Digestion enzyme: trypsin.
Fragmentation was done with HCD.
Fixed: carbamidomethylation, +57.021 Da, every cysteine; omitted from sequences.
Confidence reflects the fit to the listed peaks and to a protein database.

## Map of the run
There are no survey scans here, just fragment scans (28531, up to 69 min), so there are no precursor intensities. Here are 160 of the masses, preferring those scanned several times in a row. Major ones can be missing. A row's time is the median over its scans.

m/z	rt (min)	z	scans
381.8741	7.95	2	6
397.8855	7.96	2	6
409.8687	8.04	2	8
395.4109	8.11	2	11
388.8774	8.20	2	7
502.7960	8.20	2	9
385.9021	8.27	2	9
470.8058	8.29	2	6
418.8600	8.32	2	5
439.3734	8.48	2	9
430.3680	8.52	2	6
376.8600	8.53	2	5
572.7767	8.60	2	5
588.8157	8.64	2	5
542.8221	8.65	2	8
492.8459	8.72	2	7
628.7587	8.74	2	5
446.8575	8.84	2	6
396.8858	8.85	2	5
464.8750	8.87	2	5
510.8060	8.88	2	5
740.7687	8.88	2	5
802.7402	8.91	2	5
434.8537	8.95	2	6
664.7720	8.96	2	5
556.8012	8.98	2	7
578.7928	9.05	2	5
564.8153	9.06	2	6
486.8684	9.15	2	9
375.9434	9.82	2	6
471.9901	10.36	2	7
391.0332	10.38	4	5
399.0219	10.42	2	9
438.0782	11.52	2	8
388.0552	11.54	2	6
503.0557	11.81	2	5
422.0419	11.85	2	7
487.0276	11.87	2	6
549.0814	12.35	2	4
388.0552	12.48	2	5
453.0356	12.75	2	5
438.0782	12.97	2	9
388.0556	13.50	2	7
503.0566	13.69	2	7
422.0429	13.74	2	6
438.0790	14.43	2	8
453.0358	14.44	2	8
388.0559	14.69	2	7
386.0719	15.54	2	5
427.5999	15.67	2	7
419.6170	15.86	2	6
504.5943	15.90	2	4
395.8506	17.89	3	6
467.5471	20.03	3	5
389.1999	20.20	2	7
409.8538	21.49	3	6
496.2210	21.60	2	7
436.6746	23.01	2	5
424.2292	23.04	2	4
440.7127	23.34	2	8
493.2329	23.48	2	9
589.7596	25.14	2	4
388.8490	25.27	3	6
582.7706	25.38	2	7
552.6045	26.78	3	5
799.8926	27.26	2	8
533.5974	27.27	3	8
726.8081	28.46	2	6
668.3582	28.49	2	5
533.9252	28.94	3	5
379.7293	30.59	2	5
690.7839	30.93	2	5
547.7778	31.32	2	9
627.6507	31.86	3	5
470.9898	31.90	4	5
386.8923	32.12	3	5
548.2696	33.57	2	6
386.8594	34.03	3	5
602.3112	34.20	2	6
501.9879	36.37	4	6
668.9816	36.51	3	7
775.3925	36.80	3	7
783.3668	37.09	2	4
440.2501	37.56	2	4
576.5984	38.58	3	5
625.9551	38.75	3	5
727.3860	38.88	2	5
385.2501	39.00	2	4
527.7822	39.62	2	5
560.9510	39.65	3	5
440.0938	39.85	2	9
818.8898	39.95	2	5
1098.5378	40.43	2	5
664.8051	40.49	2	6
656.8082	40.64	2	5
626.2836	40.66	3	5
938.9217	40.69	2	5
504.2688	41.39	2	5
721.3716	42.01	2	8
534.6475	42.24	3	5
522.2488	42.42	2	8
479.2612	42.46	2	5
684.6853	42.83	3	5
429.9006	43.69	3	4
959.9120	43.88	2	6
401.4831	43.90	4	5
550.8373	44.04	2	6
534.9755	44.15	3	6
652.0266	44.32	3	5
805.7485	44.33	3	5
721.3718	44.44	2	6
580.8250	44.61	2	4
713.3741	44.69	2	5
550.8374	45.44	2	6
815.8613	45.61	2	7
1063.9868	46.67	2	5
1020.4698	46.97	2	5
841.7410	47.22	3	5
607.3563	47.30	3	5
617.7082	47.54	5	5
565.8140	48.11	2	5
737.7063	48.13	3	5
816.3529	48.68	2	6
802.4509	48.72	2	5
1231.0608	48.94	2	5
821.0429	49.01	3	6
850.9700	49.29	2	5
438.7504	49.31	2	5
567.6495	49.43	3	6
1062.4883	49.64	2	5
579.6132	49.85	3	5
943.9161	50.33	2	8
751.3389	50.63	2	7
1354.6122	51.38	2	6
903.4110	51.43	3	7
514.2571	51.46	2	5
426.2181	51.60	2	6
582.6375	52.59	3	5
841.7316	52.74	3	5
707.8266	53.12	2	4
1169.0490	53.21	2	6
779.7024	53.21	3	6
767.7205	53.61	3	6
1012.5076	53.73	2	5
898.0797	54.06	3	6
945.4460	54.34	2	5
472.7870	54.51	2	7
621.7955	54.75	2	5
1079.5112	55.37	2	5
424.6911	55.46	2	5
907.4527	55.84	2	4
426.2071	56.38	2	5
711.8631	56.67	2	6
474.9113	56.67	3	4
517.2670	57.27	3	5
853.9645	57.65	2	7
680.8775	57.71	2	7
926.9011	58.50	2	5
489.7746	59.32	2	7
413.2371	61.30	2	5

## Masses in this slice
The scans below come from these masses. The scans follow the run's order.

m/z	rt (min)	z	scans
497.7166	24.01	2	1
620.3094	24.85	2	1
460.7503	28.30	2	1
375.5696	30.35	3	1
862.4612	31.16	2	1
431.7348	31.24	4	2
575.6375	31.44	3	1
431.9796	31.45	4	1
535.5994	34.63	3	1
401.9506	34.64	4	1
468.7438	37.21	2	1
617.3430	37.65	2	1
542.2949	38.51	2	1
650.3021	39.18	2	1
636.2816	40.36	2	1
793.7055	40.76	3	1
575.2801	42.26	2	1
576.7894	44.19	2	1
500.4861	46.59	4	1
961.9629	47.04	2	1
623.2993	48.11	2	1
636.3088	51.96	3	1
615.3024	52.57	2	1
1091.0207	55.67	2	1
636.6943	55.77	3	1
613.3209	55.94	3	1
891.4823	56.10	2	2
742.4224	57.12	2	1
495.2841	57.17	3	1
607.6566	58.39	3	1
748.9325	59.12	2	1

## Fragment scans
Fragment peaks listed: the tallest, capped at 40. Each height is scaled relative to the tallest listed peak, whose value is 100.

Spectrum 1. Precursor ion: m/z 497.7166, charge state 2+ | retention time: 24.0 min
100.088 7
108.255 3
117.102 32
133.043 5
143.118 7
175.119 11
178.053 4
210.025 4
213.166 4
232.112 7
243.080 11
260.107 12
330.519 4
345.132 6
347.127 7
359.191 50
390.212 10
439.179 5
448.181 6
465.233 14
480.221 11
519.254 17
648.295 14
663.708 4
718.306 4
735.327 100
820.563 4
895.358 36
Peak identities: 133.043 = Imm-C(cam) | 175.119 = y1 | 232.112 = a2 | 260.107 = b2 | 390.212 = y3 | 439.179 = y7-H2O++ | 448.181 = y7++ | 519.254 = y4 | 648.295 = y5 | 718.306 = y6-NH3 | 735.327 = y6 | 895.358 = y7
Top candidate: VCSEEQSR (very strong)

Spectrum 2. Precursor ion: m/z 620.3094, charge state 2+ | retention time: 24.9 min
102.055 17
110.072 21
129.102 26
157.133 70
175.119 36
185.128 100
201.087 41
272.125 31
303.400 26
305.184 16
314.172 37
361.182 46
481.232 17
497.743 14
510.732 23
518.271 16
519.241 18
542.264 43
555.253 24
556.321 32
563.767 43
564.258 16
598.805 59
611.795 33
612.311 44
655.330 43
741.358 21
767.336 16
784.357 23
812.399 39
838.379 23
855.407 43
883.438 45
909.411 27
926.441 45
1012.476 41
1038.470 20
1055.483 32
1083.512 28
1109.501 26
Peak identities: 102.055 = Imm-E | 110.072 = Imm-H | 157.133 = a2 | 175.119 = y1 | 185.128 = b2 | 201.087 = int(AE) | 272.125 = int(AEA) | 314.172 = b3 | 361.182 = y3 | 518.271 = y4 | 519.241 = y9-H2O++ | 555.253 = y10-NH3++ | 563.767 = y10++ | 611.795 = parent-NH3++ | 655.330 = y5 | 767.336 = y6-NH3 | 784.357 = y6 | 838.379 = y7-NH3 | 855.407 = y7 | 909.411 = y8-NH3 | 926.441 = y8 | 1038.470 = y9-NH3 | 1055.483 = y9 | 1109.501 = y10-NH3
Top candidate: IAEAAEHR(cit)GER (strong)

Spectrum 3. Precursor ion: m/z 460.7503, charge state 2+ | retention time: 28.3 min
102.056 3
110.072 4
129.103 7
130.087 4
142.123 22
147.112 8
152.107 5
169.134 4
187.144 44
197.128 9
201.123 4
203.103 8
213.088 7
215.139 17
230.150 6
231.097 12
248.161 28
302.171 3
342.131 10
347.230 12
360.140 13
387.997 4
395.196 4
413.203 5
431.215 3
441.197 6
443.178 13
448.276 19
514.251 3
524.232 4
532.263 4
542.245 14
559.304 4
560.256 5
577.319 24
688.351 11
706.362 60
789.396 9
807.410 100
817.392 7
Peak identities: 102.056 = Imm-E | 129.103 = y1-H2O | 130.087 = y1-NH3 | 147.112 = y1 | 187.144 = a2 | 197.128 = b2-H2O | 201.123 = int(TV) | 203.103 = int(TE-CO) | 213.088 = int(TE-H2O) | 215.139 = b2 | 230.150 = y2-H2O | 231.097 = int(TE) | 248.161 = y2 | 302.171 = int(TVT) | 342.131 = int(TEE-H2O) | 347.230 = y3 | 360.140 = int(TEE) | 431.215 = int(ETVT) | 448.276 = y4 | 559.304 = y5-H2O | 577.319 = y5 | 688.351 = y6-H2O | 706.362 = y6 | 789.396 = y7-H2O | 807.410 = y7
Top candidate: ITEETVTK (very strong)

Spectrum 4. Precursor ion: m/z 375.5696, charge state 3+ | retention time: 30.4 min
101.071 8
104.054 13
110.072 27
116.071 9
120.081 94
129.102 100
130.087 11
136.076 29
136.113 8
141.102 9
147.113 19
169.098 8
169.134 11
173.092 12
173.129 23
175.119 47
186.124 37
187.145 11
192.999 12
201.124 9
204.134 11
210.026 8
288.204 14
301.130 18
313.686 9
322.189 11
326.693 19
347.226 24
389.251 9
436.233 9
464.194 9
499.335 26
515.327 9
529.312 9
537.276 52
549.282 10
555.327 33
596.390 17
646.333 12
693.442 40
Peak identities: 120.081 = Imm-F | 175.119 = y1 | 313.686 = b6++ | 347.226 = y6++ | 499.335 = y4 | 529.312 = b5 | 596.390 = y5 | 693.442 = y6
Top candidate: FGVKPPPVKR (strong)

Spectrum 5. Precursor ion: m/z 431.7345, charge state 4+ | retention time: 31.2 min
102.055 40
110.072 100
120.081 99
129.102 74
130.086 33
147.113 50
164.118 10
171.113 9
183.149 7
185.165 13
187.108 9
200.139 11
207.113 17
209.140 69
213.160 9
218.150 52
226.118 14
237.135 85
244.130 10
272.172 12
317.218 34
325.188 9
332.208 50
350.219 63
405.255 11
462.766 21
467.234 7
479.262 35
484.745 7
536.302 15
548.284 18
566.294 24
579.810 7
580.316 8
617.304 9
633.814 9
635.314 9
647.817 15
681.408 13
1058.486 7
Peak identities: 102.055 = Imm-E | 110.072 = Imm-H | 120.081 = Imm-F | 129.102 = y1-H2O | 130.086 = y1-NH3 | 147.113 = y1 | 171.113 = int(VA) | 185.165 = int(VI-CO) | 200.139 = y2-H2O | 209.140 = a2 | 213.160 = int(VI) | 218.150 = y2 | 237.135 = b2 | 244.130 = int(DK) | 317.218 = y3 | 332.208 = b3-H2O | 350.219 = b3 | 405.255 = y7++ | 462.766 = y8++ | 479.262 = b4 | 536.302 = y9++ | 548.284 = b5-H2O | 566.294 = b5 | 635.314 = b6-H2O | 647.817 = b11++ | 681.408 = y6
Top candidate: HVIESSFDKNHIVAK (very strong)

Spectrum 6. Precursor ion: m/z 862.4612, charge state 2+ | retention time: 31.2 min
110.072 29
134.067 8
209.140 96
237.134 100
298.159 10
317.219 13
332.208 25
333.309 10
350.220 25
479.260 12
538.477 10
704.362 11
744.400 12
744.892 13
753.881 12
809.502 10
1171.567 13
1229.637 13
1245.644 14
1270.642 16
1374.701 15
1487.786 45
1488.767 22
The same neutral mass as scan 5, at another charge and at about the same time. Shared peaks include scan 5's b2, b3, b4 and y3.
Peak identities: 110.072 = Imm-H | 209.140 = a2 | 237.134 = b2 | 317.219 = y3 | 332.208 = b3-H2O | 350.220 = b3 | 479.260 = b4 | 704.362 = b12++ | 744.400 = y13++ | 744.892 = b13-H2O++ | 753.881 = b13++ | 809.502 = y7 | 1245.644 = y11 | 1374.701 = y12 | 1487.786 = y13 | 1488.767 = b13-H2O
Top candidate: HVIESSFDKNHIVAK (strong)

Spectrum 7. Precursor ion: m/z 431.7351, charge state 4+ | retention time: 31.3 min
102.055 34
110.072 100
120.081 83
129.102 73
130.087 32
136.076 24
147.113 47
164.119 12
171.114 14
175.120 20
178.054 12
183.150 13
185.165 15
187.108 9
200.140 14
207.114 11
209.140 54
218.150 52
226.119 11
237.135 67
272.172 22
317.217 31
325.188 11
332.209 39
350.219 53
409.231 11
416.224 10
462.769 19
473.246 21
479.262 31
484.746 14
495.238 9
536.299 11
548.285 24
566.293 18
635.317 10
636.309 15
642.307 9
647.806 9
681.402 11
Same precursor as scan 5 and at about the same time. Shared peaks include scan 5's b5, b11++, y1, y2, y3, y6, y8++ and y9++.
Peak identities: 102.055 = Imm-E | 110.072 = Imm-H | 120.081 = Imm-F | 129.102 = y1-H2O | 130.087 = y1-NH3 | 147.113 = y1 | 171.114 = int(VA) | 200.140 = y2-H2O | 209.140 = a2 | 218.150 = y2 | 237.135 = b2 | 317.217 = y3 | 332.209 = b3-H2O | 350.219 = b3 | 462.769 = y8++ | 479.262 = b4 | 536.299 = y9++ | 548.285 = b5-H2O | 566.293 = b5 | 635.317 = b6-H2O | 647.806 = b11++ | 681.402 = y6
Top candidate: HVIESSFDKNHIVAK (very strong)

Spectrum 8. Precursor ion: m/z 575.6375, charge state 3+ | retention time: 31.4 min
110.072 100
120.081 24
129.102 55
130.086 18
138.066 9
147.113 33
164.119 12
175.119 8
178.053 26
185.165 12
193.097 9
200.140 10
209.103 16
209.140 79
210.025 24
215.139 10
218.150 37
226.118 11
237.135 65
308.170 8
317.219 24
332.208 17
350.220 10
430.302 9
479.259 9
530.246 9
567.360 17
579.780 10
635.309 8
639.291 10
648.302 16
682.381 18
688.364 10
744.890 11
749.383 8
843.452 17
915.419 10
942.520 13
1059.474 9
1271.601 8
Compared with scan 7, the neutral mass is about 0.98 Da heavier. The peaks in common include that scan's b2, b3, b4, y1, y2 and y3. Shifted by that mass, divided by the ion's charge: that scan's b11++ to 648.302, y6 to 682.381.
Peak identities: 110.072 = Imm-H | 120.081 = Imm-F | 129.102 = y1-H2O | 130.086 = y1-NH3 | 147.113 = y1 | 200.140 = y2-H2O | 209.140 = a2 | 218.150 = y2 | 237.135 = b2 | 317.219 = y3 | 332.208 = b3-H2O | 350.220 = b3 | 430.302 = y4 | 479.259 = b4 | 567.360 = y5 | 579.780 = b10++ | 635.309 = b6-H2O | 639.291 = b11-H2O++ | 648.302 = b11++ | 682.381 = y6 | 744.890 = y13++ | 915.419 = b8
Top candidate: HVIESSFDKN(deam)HIVAK (very strong)

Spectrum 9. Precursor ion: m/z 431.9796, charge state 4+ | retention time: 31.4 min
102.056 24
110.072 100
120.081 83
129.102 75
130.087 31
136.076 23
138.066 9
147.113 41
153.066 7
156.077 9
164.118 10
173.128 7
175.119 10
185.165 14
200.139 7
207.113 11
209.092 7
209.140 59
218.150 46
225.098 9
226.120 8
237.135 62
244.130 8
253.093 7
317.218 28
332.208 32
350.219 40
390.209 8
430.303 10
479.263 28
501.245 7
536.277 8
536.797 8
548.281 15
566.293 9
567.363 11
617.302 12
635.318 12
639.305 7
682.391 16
The same neutral mass as scan 8, in a different charge state and at about the same time. The peaks in common include scan 8's b3, b4, y1, y2, y3, y4, y5 and y6.
Peak identities: 102.056 = Imm-E | 110.072 = Imm-H | 120.081 = Imm-F | 129.102 = y1-H2O | 130.087 = y1-NH3 | 147.113 = y1 | 200.139 = y2-H2O | 209.140 = a2 | 218.150 = y2 | 225.098 = int(N(deam)H-CO) | 237.135 = b2 | 244.130 = int(DK) | 253.093 = int(N(deam)H) | 317.218 = y3 | 332.208 = b3-H2O | 350.219 = b3 | 430.303 = y4 | 479.263 = b4 | 536.797 = y9++ | 548.281 = b5-H2O | 566.293 = b5 | 567.363 = y5 | 635.318 = b6-H2O | 639.305 = b11-H2O++ | 682.391 = y6
Top candidate: HVIESSFDKN(deam)HIVAK (very strong)

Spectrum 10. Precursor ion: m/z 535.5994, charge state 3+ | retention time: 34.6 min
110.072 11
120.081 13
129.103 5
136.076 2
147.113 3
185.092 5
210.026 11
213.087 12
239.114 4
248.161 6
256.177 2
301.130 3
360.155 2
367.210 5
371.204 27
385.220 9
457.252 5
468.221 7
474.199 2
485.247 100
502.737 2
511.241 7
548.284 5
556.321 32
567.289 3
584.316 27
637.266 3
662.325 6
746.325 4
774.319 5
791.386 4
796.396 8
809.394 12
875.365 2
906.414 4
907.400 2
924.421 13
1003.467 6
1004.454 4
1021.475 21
Peak identities: 110.072 = Imm-H | 120.081 = Imm-F | 129.103 = y1-H2O | 136.076 = Imm-Y | 147.113 = y1 | 185.092 = int(PD-CO) | 213.087 = int(PD) | 239.114 = int(HT) | 248.161 = y2 | 256.177 = b2 | 301.130 = int(YH) | 360.155 = int(PDF) | 367.210 = y3-H2O | 371.204 = b3 | 385.220 = y3 | 457.252 = a4 | 468.221 = b4-NH3 | 474.199 = int(PDFN) | 485.247 = b4 | 511.241 = y8++ | 548.284 = y4 | 556.321 = a5 | 567.289 = b5-NH3 | 584.316 = b5 | 637.266 = int(PDFNY) | 662.325 = y5 | 774.319 = int(PDFNYH) | 791.386 = y6-H2O | 796.396 = b7 | 809.394 = y6 | 906.414 = y7-H2O | 907.400 = y7-NH3 | 924.421 = y7 | 1003.467 = y8-H2O | 1004.454 = y8-NH3 | 1021.475 = y8
Top candidate: RVDNVPDFNYHTK (very strong)

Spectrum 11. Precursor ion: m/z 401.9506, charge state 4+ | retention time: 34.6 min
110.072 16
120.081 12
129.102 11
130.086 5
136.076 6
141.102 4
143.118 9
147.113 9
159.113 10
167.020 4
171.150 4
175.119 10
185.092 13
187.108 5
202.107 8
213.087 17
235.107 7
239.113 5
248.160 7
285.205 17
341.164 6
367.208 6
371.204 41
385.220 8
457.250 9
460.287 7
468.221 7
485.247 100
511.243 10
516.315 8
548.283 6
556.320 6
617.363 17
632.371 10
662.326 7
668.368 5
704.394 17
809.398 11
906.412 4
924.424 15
The same neutral mass as scan 10, in a different charge state and at about the same time. Shared peaks include that scan's y1, y2, y3, y4, y5, y6, y7 and y8++.
Peak identities: 110.072 = Imm-H | 120.081 = b2-NH3++ | 129.102 = y1-H2O | 130.086 = y1-NH3 | 136.076 = Imm-Y | 147.113 = y1 | 185.092 = int(PD-CO) | 213.087 = int(PD) | 239.113 = int(HT) | 248.160 = y2 | 341.164 = y8+++ | 367.208 = y3-H2O | 371.204 = b3 | 385.220 = y3 | 457.250 = a4 | 468.221 = b4-NH3 | 485.247 = b4 | 511.243 = y8++ | 548.283 = y4 | 662.326 = y5 | 809.398 = y6 | 906.412 = y7-H2O | 924.424 = y7
Top candidate: RVDNVPDFNYHTK (very strong)

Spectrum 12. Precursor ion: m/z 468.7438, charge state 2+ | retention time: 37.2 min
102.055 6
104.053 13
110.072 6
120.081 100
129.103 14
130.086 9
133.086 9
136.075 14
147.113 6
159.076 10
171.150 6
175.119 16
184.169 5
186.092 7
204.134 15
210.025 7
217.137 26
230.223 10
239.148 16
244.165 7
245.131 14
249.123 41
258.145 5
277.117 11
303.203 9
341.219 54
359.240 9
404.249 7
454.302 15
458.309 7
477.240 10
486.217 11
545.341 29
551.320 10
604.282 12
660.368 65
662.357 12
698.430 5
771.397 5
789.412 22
Peak identities: 102.055 = Imm-E | 120.081 = Imm-F | 175.119 = y1 | 249.123 = a2 | 277.117 = b2 | 359.240 = y3 | 458.309 = y4 | 545.341 = y5 | 660.368 = y6 | 771.397 = y7-H2O | 789.412 = y7
Top candidate: FEDSVIAR (very strong)

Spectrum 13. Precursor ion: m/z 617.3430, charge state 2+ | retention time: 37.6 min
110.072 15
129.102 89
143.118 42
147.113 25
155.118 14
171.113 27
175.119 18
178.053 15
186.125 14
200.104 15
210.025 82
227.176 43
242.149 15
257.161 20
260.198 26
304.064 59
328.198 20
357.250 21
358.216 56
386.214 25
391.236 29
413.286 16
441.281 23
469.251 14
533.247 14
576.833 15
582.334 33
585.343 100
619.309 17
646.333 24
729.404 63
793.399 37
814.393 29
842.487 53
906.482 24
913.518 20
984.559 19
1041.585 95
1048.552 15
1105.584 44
Peak identities: 175.119 = y1 | 186.125 = b2 | 200.104 = int(GAA) | 257.161 = b3 | 328.198 = b4 | 386.214 = y3 | 413.286 = a5 | 441.281 = b5 | 469.251 = y4-CH4SO | 533.247 = y4 | 582.334 = y5-CH4SO | 585.343 = parent-CH4SO++ | 646.333 = y5 | 729.404 = y6-CH4SO | 793.399 = y6 | 842.487 = y7-CH4SO | 906.482 = y7 | 913.518 = y8-CH4SO | 984.559 = y9-CH4SO | 1041.585 = y10-CH4SO | 1048.552 = y9 | 1105.584 = y10
Top candidate: KGAALFLM(ox)PNR (very strong)

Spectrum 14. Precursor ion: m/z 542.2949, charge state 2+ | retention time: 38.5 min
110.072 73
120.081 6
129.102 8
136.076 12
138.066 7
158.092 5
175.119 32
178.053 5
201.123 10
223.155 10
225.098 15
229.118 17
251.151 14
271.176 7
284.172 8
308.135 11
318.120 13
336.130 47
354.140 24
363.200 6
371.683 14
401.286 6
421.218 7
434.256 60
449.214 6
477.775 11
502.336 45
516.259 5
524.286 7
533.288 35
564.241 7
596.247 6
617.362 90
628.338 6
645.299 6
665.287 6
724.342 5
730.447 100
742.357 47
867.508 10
Peak identities: 110.072 = Imm-H | 158.092 = y1-NH3 | 175.119 = y1 | 201.123 = int(LD-CO) | 223.155 = int(HL-CO) | 225.098 = int(SH) | 229.118 = int(LD) | 251.151 = int(HL) | 271.176 = y2-NH3 | 336.130 = b3-H2O | 354.140 = b3 | 401.286 = y3 | 434.256 = y7++ | 449.214 = b4-H2O | 477.775 = y8++ | 502.336 = y4 | 533.288 = parent-H2O++ | 564.241 = b5-H2O | 617.362 = y5 | 665.287 = b6-H2O | 730.447 = y6 | 867.508 = y7
Top candidate: ESHLDTLLR (very strong)

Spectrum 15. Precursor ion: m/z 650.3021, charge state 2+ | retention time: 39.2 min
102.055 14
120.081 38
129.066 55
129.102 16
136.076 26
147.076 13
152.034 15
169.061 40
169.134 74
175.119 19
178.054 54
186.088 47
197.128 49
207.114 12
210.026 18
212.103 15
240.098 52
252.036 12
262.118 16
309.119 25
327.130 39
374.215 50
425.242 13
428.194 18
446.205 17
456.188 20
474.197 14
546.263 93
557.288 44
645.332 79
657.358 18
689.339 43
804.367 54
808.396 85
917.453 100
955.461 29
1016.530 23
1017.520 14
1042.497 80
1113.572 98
Peak identities: 102.055 = a1 | 120.081 = Imm-F | 129.066 = int(AG) | 136.076 = Imm-Y | 175.119 = y1 | 240.098 = b2-H2O | 327.130 = b3-H2O | 374.215 = y4 | 474.197 = b4-H2O | 546.263 = y6 | 645.332 = y7 | 808.396 = y8 | 955.461 = y9 | 1042.497 = y10
Top candidate: EQSFYVGDAAGR (very strong)
Looks chimeric with: GQPVLDCGSPIR, 2+, precursor 649.83. Ions: 186.088 = b2 | 689.339 = y6 | 804.367 = y7 | 917.453 = y8 | 1113.572 = y10

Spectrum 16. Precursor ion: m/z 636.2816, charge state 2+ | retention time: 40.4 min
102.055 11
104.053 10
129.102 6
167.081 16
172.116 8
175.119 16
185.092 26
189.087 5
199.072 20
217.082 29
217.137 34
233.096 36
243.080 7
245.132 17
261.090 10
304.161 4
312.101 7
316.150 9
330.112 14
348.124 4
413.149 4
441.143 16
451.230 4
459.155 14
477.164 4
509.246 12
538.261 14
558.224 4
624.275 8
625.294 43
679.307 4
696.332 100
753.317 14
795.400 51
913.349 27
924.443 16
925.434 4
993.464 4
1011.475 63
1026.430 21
Peak identities: 102.055 = a1 | 104.053 = Imm-M | 175.119 = y1 | 189.087 = int(SE-CO) | 199.072 = int(SE-H2O) | 217.082 = int(SE) | 233.096 = a2 | 243.080 = b2-H2O | 261.090 = b2 | 304.161 = y2 | 316.150 = int(SEV) | 330.112 = b3-H2O | 348.124 = b3 | 451.230 = y3 | 459.155 = b4-H2O | 477.164 = b4 | 538.261 = y4 | 558.224 = b5-H2O | 625.294 = y5 | 679.307 = y6-NH3 | 696.332 = y6 | 795.400 = y7 | 924.443 = y8 | 993.464 = y9-H2O | 1011.475 = y9
Top candidate: EMSEVASSFER (very strong)

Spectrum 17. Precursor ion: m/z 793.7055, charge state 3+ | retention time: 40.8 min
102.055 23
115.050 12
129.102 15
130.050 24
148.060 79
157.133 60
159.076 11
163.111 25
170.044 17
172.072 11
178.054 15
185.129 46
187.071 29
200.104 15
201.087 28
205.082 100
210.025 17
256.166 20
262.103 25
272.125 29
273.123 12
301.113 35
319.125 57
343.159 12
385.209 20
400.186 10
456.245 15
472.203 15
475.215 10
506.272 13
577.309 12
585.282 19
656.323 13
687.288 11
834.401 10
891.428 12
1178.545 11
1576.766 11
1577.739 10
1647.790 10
Peak identities: 102.055 = Imm-E | 115.050 = int(GG) | 130.050 = y1-H2O | 148.060 = y1 | 157.133 = a2 | 159.076 = int(SA) | 172.072 = int(GGG) | 185.129 = b2 | 187.071 = y2-H2O | 200.104 = int(AQ) | 201.087 = int(AE) | 205.082 = y2 | 256.166 = b3 | 262.103 = y3 | 272.125 = int(AEA) | 301.113 = y4-H2O | 319.125 = y4 | 343.159 = int(EGVG) | 385.209 = b4 | 400.186 = y5-H2O | 456.245 = b5 | 475.215 = y6 | 506.272 = int(PSHIA) | 577.309 = int(PSHIAA) | 585.282 = b6 | 656.323 = b7 | 1576.766 = b16 | 1647.790 = b17
Top candidate: AIAEAEAQSAEPSHIAAQEGVGGGE (very strong)

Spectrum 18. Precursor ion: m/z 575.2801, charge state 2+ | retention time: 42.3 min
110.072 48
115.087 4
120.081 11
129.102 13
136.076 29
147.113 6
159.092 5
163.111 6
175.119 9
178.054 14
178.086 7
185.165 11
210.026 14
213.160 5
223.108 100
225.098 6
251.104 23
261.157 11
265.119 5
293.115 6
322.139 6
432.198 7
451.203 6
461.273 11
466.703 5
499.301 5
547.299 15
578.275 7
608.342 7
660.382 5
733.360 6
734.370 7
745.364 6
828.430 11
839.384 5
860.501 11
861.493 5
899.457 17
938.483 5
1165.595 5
Peak identities: 120.081 = Imm-F | 129.102 = y1-H2O | 136.076 = Imm-Y | 147.113 = y1 | 223.108 = a2 | 251.104 = b2 | 261.157 = y2 | 322.139 = b3 | 461.273 = y4 | 608.342 = y5 | 828.430 = y7 | 899.457 = y8
Top candidate: SYAGYFTVNK (very strong)

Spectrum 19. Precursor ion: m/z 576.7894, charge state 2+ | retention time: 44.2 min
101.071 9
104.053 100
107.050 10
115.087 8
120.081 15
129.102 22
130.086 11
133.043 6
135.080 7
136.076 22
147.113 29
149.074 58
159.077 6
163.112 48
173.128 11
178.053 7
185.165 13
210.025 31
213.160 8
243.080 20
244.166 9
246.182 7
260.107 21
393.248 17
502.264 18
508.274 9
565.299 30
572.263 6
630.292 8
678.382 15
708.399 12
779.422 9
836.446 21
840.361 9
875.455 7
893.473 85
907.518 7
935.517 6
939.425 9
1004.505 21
Peak identities: 101.071 = Imm-Q | 104.053 = Imm-M | 120.081 = Imm-F | 129.102 = y1-H2O | 130.086 = y1-NH3 | 147.113 = y1 | 159.077 = int(GT) | 243.080 = b2-NH3 | 246.182 = y2 | 260.107 = b2 | 393.248 = y3 | 502.264 = y10-H2O++ | 508.274 = y4 | 565.299 = y5 | 678.382 = y6 | 779.422 = y7 | 836.446 = y8 | 875.455 = y9-H2O | 893.473 = y9 | 1004.505 = y10-NH3
Top candidate: MQGGTLGDFVK (very strong)

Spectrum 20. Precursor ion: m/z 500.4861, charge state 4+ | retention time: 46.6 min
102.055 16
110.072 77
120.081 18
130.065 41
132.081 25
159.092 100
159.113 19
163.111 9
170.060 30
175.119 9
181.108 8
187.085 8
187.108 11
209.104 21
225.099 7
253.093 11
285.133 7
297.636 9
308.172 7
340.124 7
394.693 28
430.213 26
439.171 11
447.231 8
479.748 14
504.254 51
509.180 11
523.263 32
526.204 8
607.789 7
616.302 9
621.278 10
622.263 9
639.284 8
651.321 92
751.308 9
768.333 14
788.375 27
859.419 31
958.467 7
Peak identities: 102.055 = Imm-E | 110.072 = Imm-H | 120.081 = Imm-F | 159.092 = Imm-W | 159.113 = int(SV-CO) | 175.119 = y1 | 181.108 = int(AH-CO) | 187.108 = int(SV) | 209.104 = int(AH) | 225.099 = int(HS) | 253.093 = int(DH) | 285.133 = int(HF) | 308.172 = int(VAH) | 340.124 = int(DHS) | 394.693 = y7++ | 430.213 = y8++ | 439.171 = b3 | 447.231 = y4 | 479.748 = y9++ | 504.254 = y5 | 523.263 = y10++ | 526.204 = b4 | 607.789 = y11-NH3++ | 616.302 = y11++ | 621.278 = b5-H2O | 639.284 = b5 | 651.321 = y6 | 768.333 = b6 | 788.375 = y7 | 859.419 = y8
Top candidate: WDHSLEWSVAHFGNASR (very strong)

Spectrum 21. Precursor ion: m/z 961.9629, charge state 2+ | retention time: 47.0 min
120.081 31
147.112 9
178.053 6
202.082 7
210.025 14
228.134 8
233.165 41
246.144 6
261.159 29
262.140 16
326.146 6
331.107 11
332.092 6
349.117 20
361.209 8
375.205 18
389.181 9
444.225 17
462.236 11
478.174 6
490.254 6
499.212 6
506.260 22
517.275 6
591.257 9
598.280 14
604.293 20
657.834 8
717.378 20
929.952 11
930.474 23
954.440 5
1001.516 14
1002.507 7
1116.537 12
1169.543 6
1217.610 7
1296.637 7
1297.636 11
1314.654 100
Peak identities: 120.081 = Imm-F | 147.112 = y1 | 202.082 = int(NS) | 228.134 = int(IN) | 233.165 = a2 | 261.159 = b2 | 262.140 = y2 | 331.107 = int(NSM(ox)-H2O) | 349.117 = int(NSM(ox)) | 361.209 = y3 | 375.205 = b3 | 444.225 = b4-H2O | 462.236 = b4 | 490.254 = y4 | 499.212 = int(PTDAN) | 591.257 = b5-H2O | 598.280 = int(PTDANV) | 604.293 = y5 | 657.834 = y12++ | 717.378 = y6 | 930.474 = y8 | 1001.516 = y9 | 1116.537 = y10 | 1217.610 = y11 | 1296.637 = y12-H2O | 1297.636 = y12-NH3 | 1314.654 = y12
Top candidate: FINSM(ox)PTDANVLNEVDK (very strong)

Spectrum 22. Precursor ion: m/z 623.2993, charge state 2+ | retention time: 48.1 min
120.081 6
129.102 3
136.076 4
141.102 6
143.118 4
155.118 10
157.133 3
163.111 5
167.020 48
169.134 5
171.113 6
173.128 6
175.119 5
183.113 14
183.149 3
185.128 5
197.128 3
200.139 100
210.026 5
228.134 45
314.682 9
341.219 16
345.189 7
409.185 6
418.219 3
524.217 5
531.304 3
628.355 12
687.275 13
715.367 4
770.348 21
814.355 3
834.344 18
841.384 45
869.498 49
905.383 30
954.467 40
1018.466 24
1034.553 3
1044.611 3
Peak identities: 120.081 = Imm-F | 136.076 = Imm-Y | 157.133 = int(IA-CO) | 175.119 = y1 | 185.128 = int(IA) | 200.139 = a2 | 228.134 = b2 | 341.219 = b3 | 345.189 = y3-CH4SO | 409.185 = y3 | 524.217 = y4 | 687.275 = y5 | 770.348 = y6-CH4SO | 834.344 = y6 | 841.384 = y7-CH4SO | 905.383 = y7 | 954.467 = y8-CH4SO | 1018.466 = y8
Top candidate: NIIAFYDM(ox)SR (very strong)

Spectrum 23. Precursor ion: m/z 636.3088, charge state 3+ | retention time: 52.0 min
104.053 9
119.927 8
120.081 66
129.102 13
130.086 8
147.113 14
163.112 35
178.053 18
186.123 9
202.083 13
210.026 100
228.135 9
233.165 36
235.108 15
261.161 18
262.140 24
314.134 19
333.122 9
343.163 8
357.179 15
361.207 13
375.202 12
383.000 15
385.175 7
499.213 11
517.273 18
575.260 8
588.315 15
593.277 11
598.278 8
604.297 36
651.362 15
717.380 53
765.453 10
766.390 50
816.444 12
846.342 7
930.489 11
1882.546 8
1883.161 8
Relative to scan 21, this peptide measures about 16.01 Da lighter. Shared peaks include scan 21's b2, b3, y1, y2, y3, y5, y6 and y8.
Peak identities: 104.053 = Imm-M | 120.081 = Imm-F | 129.102 = y1-H2O | 130.086 = y1-NH3 | 147.113 = y1 | 202.083 = int(NS) | 228.135 = int(IN) | 233.165 = a2 | 261.161 = b2 | 262.140 = y2 | 314.134 = int(PTD) | 333.122 = int(NSM) | 343.163 = int(NEV) | 357.179 = int(LNE) | 361.207 = y3 | 375.202 = b3 | 385.175 = int(PTDA) | 499.213 = int(PTDAN) | 575.260 = b5-H2O | 593.277 = b5 | 604.297 = y5 | 717.380 = y6 | 816.444 = y7 | 930.489 = y8
Top candidate: FINSMPTDANVLNEVDK (strong)

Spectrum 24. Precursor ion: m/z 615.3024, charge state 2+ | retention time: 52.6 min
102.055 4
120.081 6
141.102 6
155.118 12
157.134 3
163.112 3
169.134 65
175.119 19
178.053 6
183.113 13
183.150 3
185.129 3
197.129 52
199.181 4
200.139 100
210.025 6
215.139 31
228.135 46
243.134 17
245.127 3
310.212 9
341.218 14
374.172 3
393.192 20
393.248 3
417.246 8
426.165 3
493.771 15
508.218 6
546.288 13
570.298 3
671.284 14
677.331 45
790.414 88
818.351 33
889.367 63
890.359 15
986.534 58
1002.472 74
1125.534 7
Relative to scan 22, this peptide measures about 15.99 Da lighter. Shared peaks include scan 22's b2, b3 and y1. Shifted by that mass: scan 22's y3 to 393.192, y4 to 508.218, y5 to 671.284, y6 to 818.351, y8 to 1002.472.
Peak identities: 120.081 = Imm-F | 175.119 = y1 | 200.139 = a2 | 228.135 = b2 | 245.127 = y2-NH3 | 341.218 = b3 | 393.192 = y3 | 426.165 = int(FYD) | 508.218 = y4 | 671.284 = y5 | 818.351 = y6 | 1002.472 = y8
Top candidate: NIIAFYDMSR (very strong)
Looks chimeric with: LEPVIMELER, 2+, precursor 614.83. Ions: 243.134 = b2 | 417.246 = y3 | 546.288 = y4 | 677.331 = y5 | 790.414 = y6 | 986.534 = y8

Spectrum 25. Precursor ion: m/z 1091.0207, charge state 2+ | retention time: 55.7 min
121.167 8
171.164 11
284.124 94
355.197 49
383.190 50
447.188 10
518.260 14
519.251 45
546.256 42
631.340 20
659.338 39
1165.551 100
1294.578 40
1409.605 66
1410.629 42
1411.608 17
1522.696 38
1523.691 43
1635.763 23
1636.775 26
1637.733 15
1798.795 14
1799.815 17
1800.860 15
Peak identities: no assignments
Top candidate: unidentified

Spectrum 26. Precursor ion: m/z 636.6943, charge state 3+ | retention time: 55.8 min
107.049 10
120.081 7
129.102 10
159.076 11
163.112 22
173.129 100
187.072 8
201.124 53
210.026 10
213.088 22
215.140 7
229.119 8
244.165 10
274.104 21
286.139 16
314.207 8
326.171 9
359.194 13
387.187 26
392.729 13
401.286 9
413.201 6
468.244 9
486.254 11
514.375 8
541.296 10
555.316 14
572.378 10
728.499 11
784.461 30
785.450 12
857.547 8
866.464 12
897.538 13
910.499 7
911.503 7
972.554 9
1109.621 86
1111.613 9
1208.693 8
Peak identities: 129.102 = y1-H2O | 159.076 = int(TG) | 173.129 = a2 | 201.124 = b2 | 213.088 = int(PD) | 215.140 = int(LT) | 229.119 = int(DI) | 244.165 = y2 | 274.104 = int(TGD) | 286.139 = int(GDI) | 314.207 = b3 | 326.171 = int(PDL) | 387.187 = int(LTGD) | 392.729 = y7++ | 413.201 = int(LPDS) | 541.296 = int(PDSLK) | 555.316 = y10++ | 572.378 = y5 | 784.461 = y7 | 897.538 = y8 | 1109.621 = y10 | 1208.693 = y11
Top candidate: SILTGDIVPDLPDSLKPK (strong)

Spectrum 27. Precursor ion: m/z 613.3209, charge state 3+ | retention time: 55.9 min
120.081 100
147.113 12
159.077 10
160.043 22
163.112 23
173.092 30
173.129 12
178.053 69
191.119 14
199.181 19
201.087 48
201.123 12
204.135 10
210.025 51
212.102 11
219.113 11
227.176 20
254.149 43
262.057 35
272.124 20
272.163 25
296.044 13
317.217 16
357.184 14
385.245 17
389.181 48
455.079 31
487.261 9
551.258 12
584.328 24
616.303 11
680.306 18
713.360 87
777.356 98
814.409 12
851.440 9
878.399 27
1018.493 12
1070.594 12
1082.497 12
Peak identities: 120.081 = Imm-F | 159.077 = b2 | 254.149 = b3-H2O | 272.163 = b3 | 357.184 = y6-CH4SO++ | 385.245 = b4 | 389.181 = y6++ | 487.261 = y4-CH4SO | 551.258 = y4 | 616.303 = y5-CH4SO | 680.306 = y5 | 713.360 = y6-CH4SO | 777.356 = y6 | 814.409 = y7-CH4SO | 878.399 = y7 | 1018.493 = y9-CH4SO | 1082.497 = y9
Top candidate: ASIILSGLGFTPEM(ox)QTR isolated at M+1 (very strong)

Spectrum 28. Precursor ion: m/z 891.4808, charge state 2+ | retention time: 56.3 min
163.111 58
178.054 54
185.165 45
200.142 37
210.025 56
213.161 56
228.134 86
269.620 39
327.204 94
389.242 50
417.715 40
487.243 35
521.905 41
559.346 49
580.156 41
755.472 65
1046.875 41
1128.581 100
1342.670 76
Peak identities: 185.165 = a2 | 200.142 = int(LN-CO) | 213.161 = b2 | 228.134 = int(LN) | 327.204 = b3 | 389.242 = y3 | 559.346 = y5 | 755.472 = y7 | 1128.581 = y10 | 1342.670 = y12
Top candidate: VLNLDVDEEPVGILEK (strong)

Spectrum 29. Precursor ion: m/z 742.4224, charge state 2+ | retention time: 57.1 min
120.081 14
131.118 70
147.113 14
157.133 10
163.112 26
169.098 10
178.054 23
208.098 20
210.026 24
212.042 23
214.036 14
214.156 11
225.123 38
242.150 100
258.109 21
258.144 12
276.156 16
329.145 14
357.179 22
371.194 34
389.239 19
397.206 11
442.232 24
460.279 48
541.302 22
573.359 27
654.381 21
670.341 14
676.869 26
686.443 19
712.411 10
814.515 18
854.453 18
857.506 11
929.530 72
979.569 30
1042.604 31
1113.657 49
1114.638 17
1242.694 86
Peak identities: 147.113 = y1 | 214.156 = a2 | 225.123 = b2-NH3 | 242.150 = b2 | 258.109 = int(QE) | 258.144 = y2-H2O | 276.156 = y2 | 329.145 = int(QEA) | 357.179 = int(IDQ) | 371.194 = b3 | 389.239 = y3 | 442.232 = b4 | 460.279 = y4 | 573.359 = y5 | 670.341 = b6 | 676.869 = y12-H2O++ | 686.443 = y6 | 814.515 = y7 | 929.530 = y8 | 1042.604 = y9 | 1113.657 = y10 | 1242.694 = y11
Top candidate: IQEAIDQLLALEK (very strong)

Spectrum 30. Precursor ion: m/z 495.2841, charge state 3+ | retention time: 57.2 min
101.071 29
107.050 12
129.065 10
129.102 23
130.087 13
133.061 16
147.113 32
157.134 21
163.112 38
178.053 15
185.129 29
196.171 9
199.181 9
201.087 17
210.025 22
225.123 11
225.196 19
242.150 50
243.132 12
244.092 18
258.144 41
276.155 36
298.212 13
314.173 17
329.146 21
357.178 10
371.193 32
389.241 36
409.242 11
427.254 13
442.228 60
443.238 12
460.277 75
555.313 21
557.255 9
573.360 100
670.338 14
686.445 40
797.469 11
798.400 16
The same neutral mass as scan 29, in a different charge state and at about the same time. Recurring here: scan 29's b4, b6, y1, y2, y3, y4, y5 and y6.
Peak identities: 101.071 = Imm-Q | 129.102 = y1-H2O | 130.087 = y1-NH3 | 147.113 = y1 | 157.134 = int(AI-CO) | 185.129 = int(AI) | 201.087 = int(EA) | 225.123 = b2-NH3 | 242.150 = b2 | 243.132 = int(LE) | 244.092 = int(DQ) | 258.144 = y2-H2O | 276.155 = y2 | 298.212 = int(LLA) | 314.173 = int(EAI) | 329.146 = int(QEA) | 357.178 = int(IDQ) | 371.193 = b3 | 389.241 = y3 | 427.254 = int(LALE) | 442.228 = b4 | 460.277 = y4 | 555.313 = b5 | 573.360 = y5 | 670.338 = b6 | 686.445 = y6 | 797.469 = y7-NH3 | 798.400 = b7
Top candidate: IQEAIDQLLALEK (very strong)

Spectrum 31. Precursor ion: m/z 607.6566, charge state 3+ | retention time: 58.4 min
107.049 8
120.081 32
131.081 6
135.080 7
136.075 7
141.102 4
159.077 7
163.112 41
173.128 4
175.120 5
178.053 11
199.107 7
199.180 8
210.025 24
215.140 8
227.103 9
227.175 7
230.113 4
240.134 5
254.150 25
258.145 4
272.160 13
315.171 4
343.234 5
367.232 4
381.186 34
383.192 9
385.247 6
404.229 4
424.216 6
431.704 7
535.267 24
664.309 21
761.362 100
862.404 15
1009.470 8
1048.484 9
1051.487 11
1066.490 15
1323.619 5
Peak identities: 120.081 = Imm-F | 131.081 = a2 | 159.077 = b2 | 175.120 = y1 | 199.107 = int(TP) | 199.180 = int(II-CO) | 227.103 = int(PE) | 227.175 = int(II) | 230.113 = int(QT) | 240.134 = int(LSG-H2O) | 254.150 = b3-H2O | 258.145 = int(LSG) | 272.160 = b3 | 367.232 = b4-H2O | 381.186 = y6++ | 385.247 = b4 | 404.229 = y3 | 431.704 = y7++ | 535.267 = y4 | 664.309 = y5 | 761.362 = y6 | 862.404 = y7 | 1009.470 = y8 | 1048.484 = y9-H2O | 1066.490 = y9 | 1323.619 = y12
Top candidate: ASIILSGLGFTPEMQTR (very strong)

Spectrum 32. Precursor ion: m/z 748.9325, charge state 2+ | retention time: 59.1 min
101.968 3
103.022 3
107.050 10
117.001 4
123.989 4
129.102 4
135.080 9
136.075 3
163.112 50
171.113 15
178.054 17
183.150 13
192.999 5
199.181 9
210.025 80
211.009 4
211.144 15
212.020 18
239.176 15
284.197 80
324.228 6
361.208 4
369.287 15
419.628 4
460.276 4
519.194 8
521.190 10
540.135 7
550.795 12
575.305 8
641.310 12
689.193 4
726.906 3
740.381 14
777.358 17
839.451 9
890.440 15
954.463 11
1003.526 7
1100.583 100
Peak identities: 129.102 = y1-H2O | 171.113 = b2 | 183.150 = int(IP-CO) | 211.144 = int(IP) | 284.197 = b3 | 324.228 = int(LIP) | 361.208 = y3 | 460.276 = y4 | 550.795 = y10++ | 575.305 = y5 | 641.310 = int(PLISDD) | 777.358 = y7 | 890.440 = y8 | 1003.526 = y9 | 1100.583 = y10
Top candidate: IGLIPLISDDVVDK (very strong)

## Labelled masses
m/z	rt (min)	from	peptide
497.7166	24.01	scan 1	VCSEEQSR
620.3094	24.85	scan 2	IAEAAEHR(cit)GER
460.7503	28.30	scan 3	ITEETVTK
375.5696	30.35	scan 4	FGVKPPPVKR
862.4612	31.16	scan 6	HVIESSFDKNHIVAK
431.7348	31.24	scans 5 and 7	HVIESSFDKNHIVAK
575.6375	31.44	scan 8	HVIESSFDKN(deam)HIVAK
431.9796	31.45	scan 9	HVIESSFDKN(deam)HIVAK
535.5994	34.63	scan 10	RVDNVPDFNYHTK
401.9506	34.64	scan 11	RVDNVPDFNYHTK
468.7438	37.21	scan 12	FEDSVIAR
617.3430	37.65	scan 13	KGAALFLM(ox)PNR
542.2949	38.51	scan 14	ESHLDTLLR
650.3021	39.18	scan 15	EQSFYVGDAAGR
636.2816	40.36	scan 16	EMSEVASSFER
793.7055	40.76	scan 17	AIAEAEAQSAEPSHIAAQEGVGGGE
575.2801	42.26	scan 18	SYAGYFTVNK
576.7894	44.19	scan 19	MQGGTLGDFVK
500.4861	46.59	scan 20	WDHSLEWSVAHFGNASR
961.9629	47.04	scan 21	FINSM(ox)PTDANVLNEVDK
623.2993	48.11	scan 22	NIIAFYDM(ox)SR
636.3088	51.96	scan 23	FINSMPTDANVLNEVDK
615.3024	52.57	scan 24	NIIAFYDMSR
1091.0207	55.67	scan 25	unknown
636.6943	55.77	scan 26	SILTGDIVPDLPDSLKPK
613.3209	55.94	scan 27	ASIILSGLGFTPEM(ox)QTR isolated at M+1
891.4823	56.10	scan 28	VLNLDVDEEPVGILEK
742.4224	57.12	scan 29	IQEAIDQLLALEK
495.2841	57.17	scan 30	IQEAIDQLLALEK
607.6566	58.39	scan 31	ASIILSGLGFTPEMQTR
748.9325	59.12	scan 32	IGLIPLISDDVVDK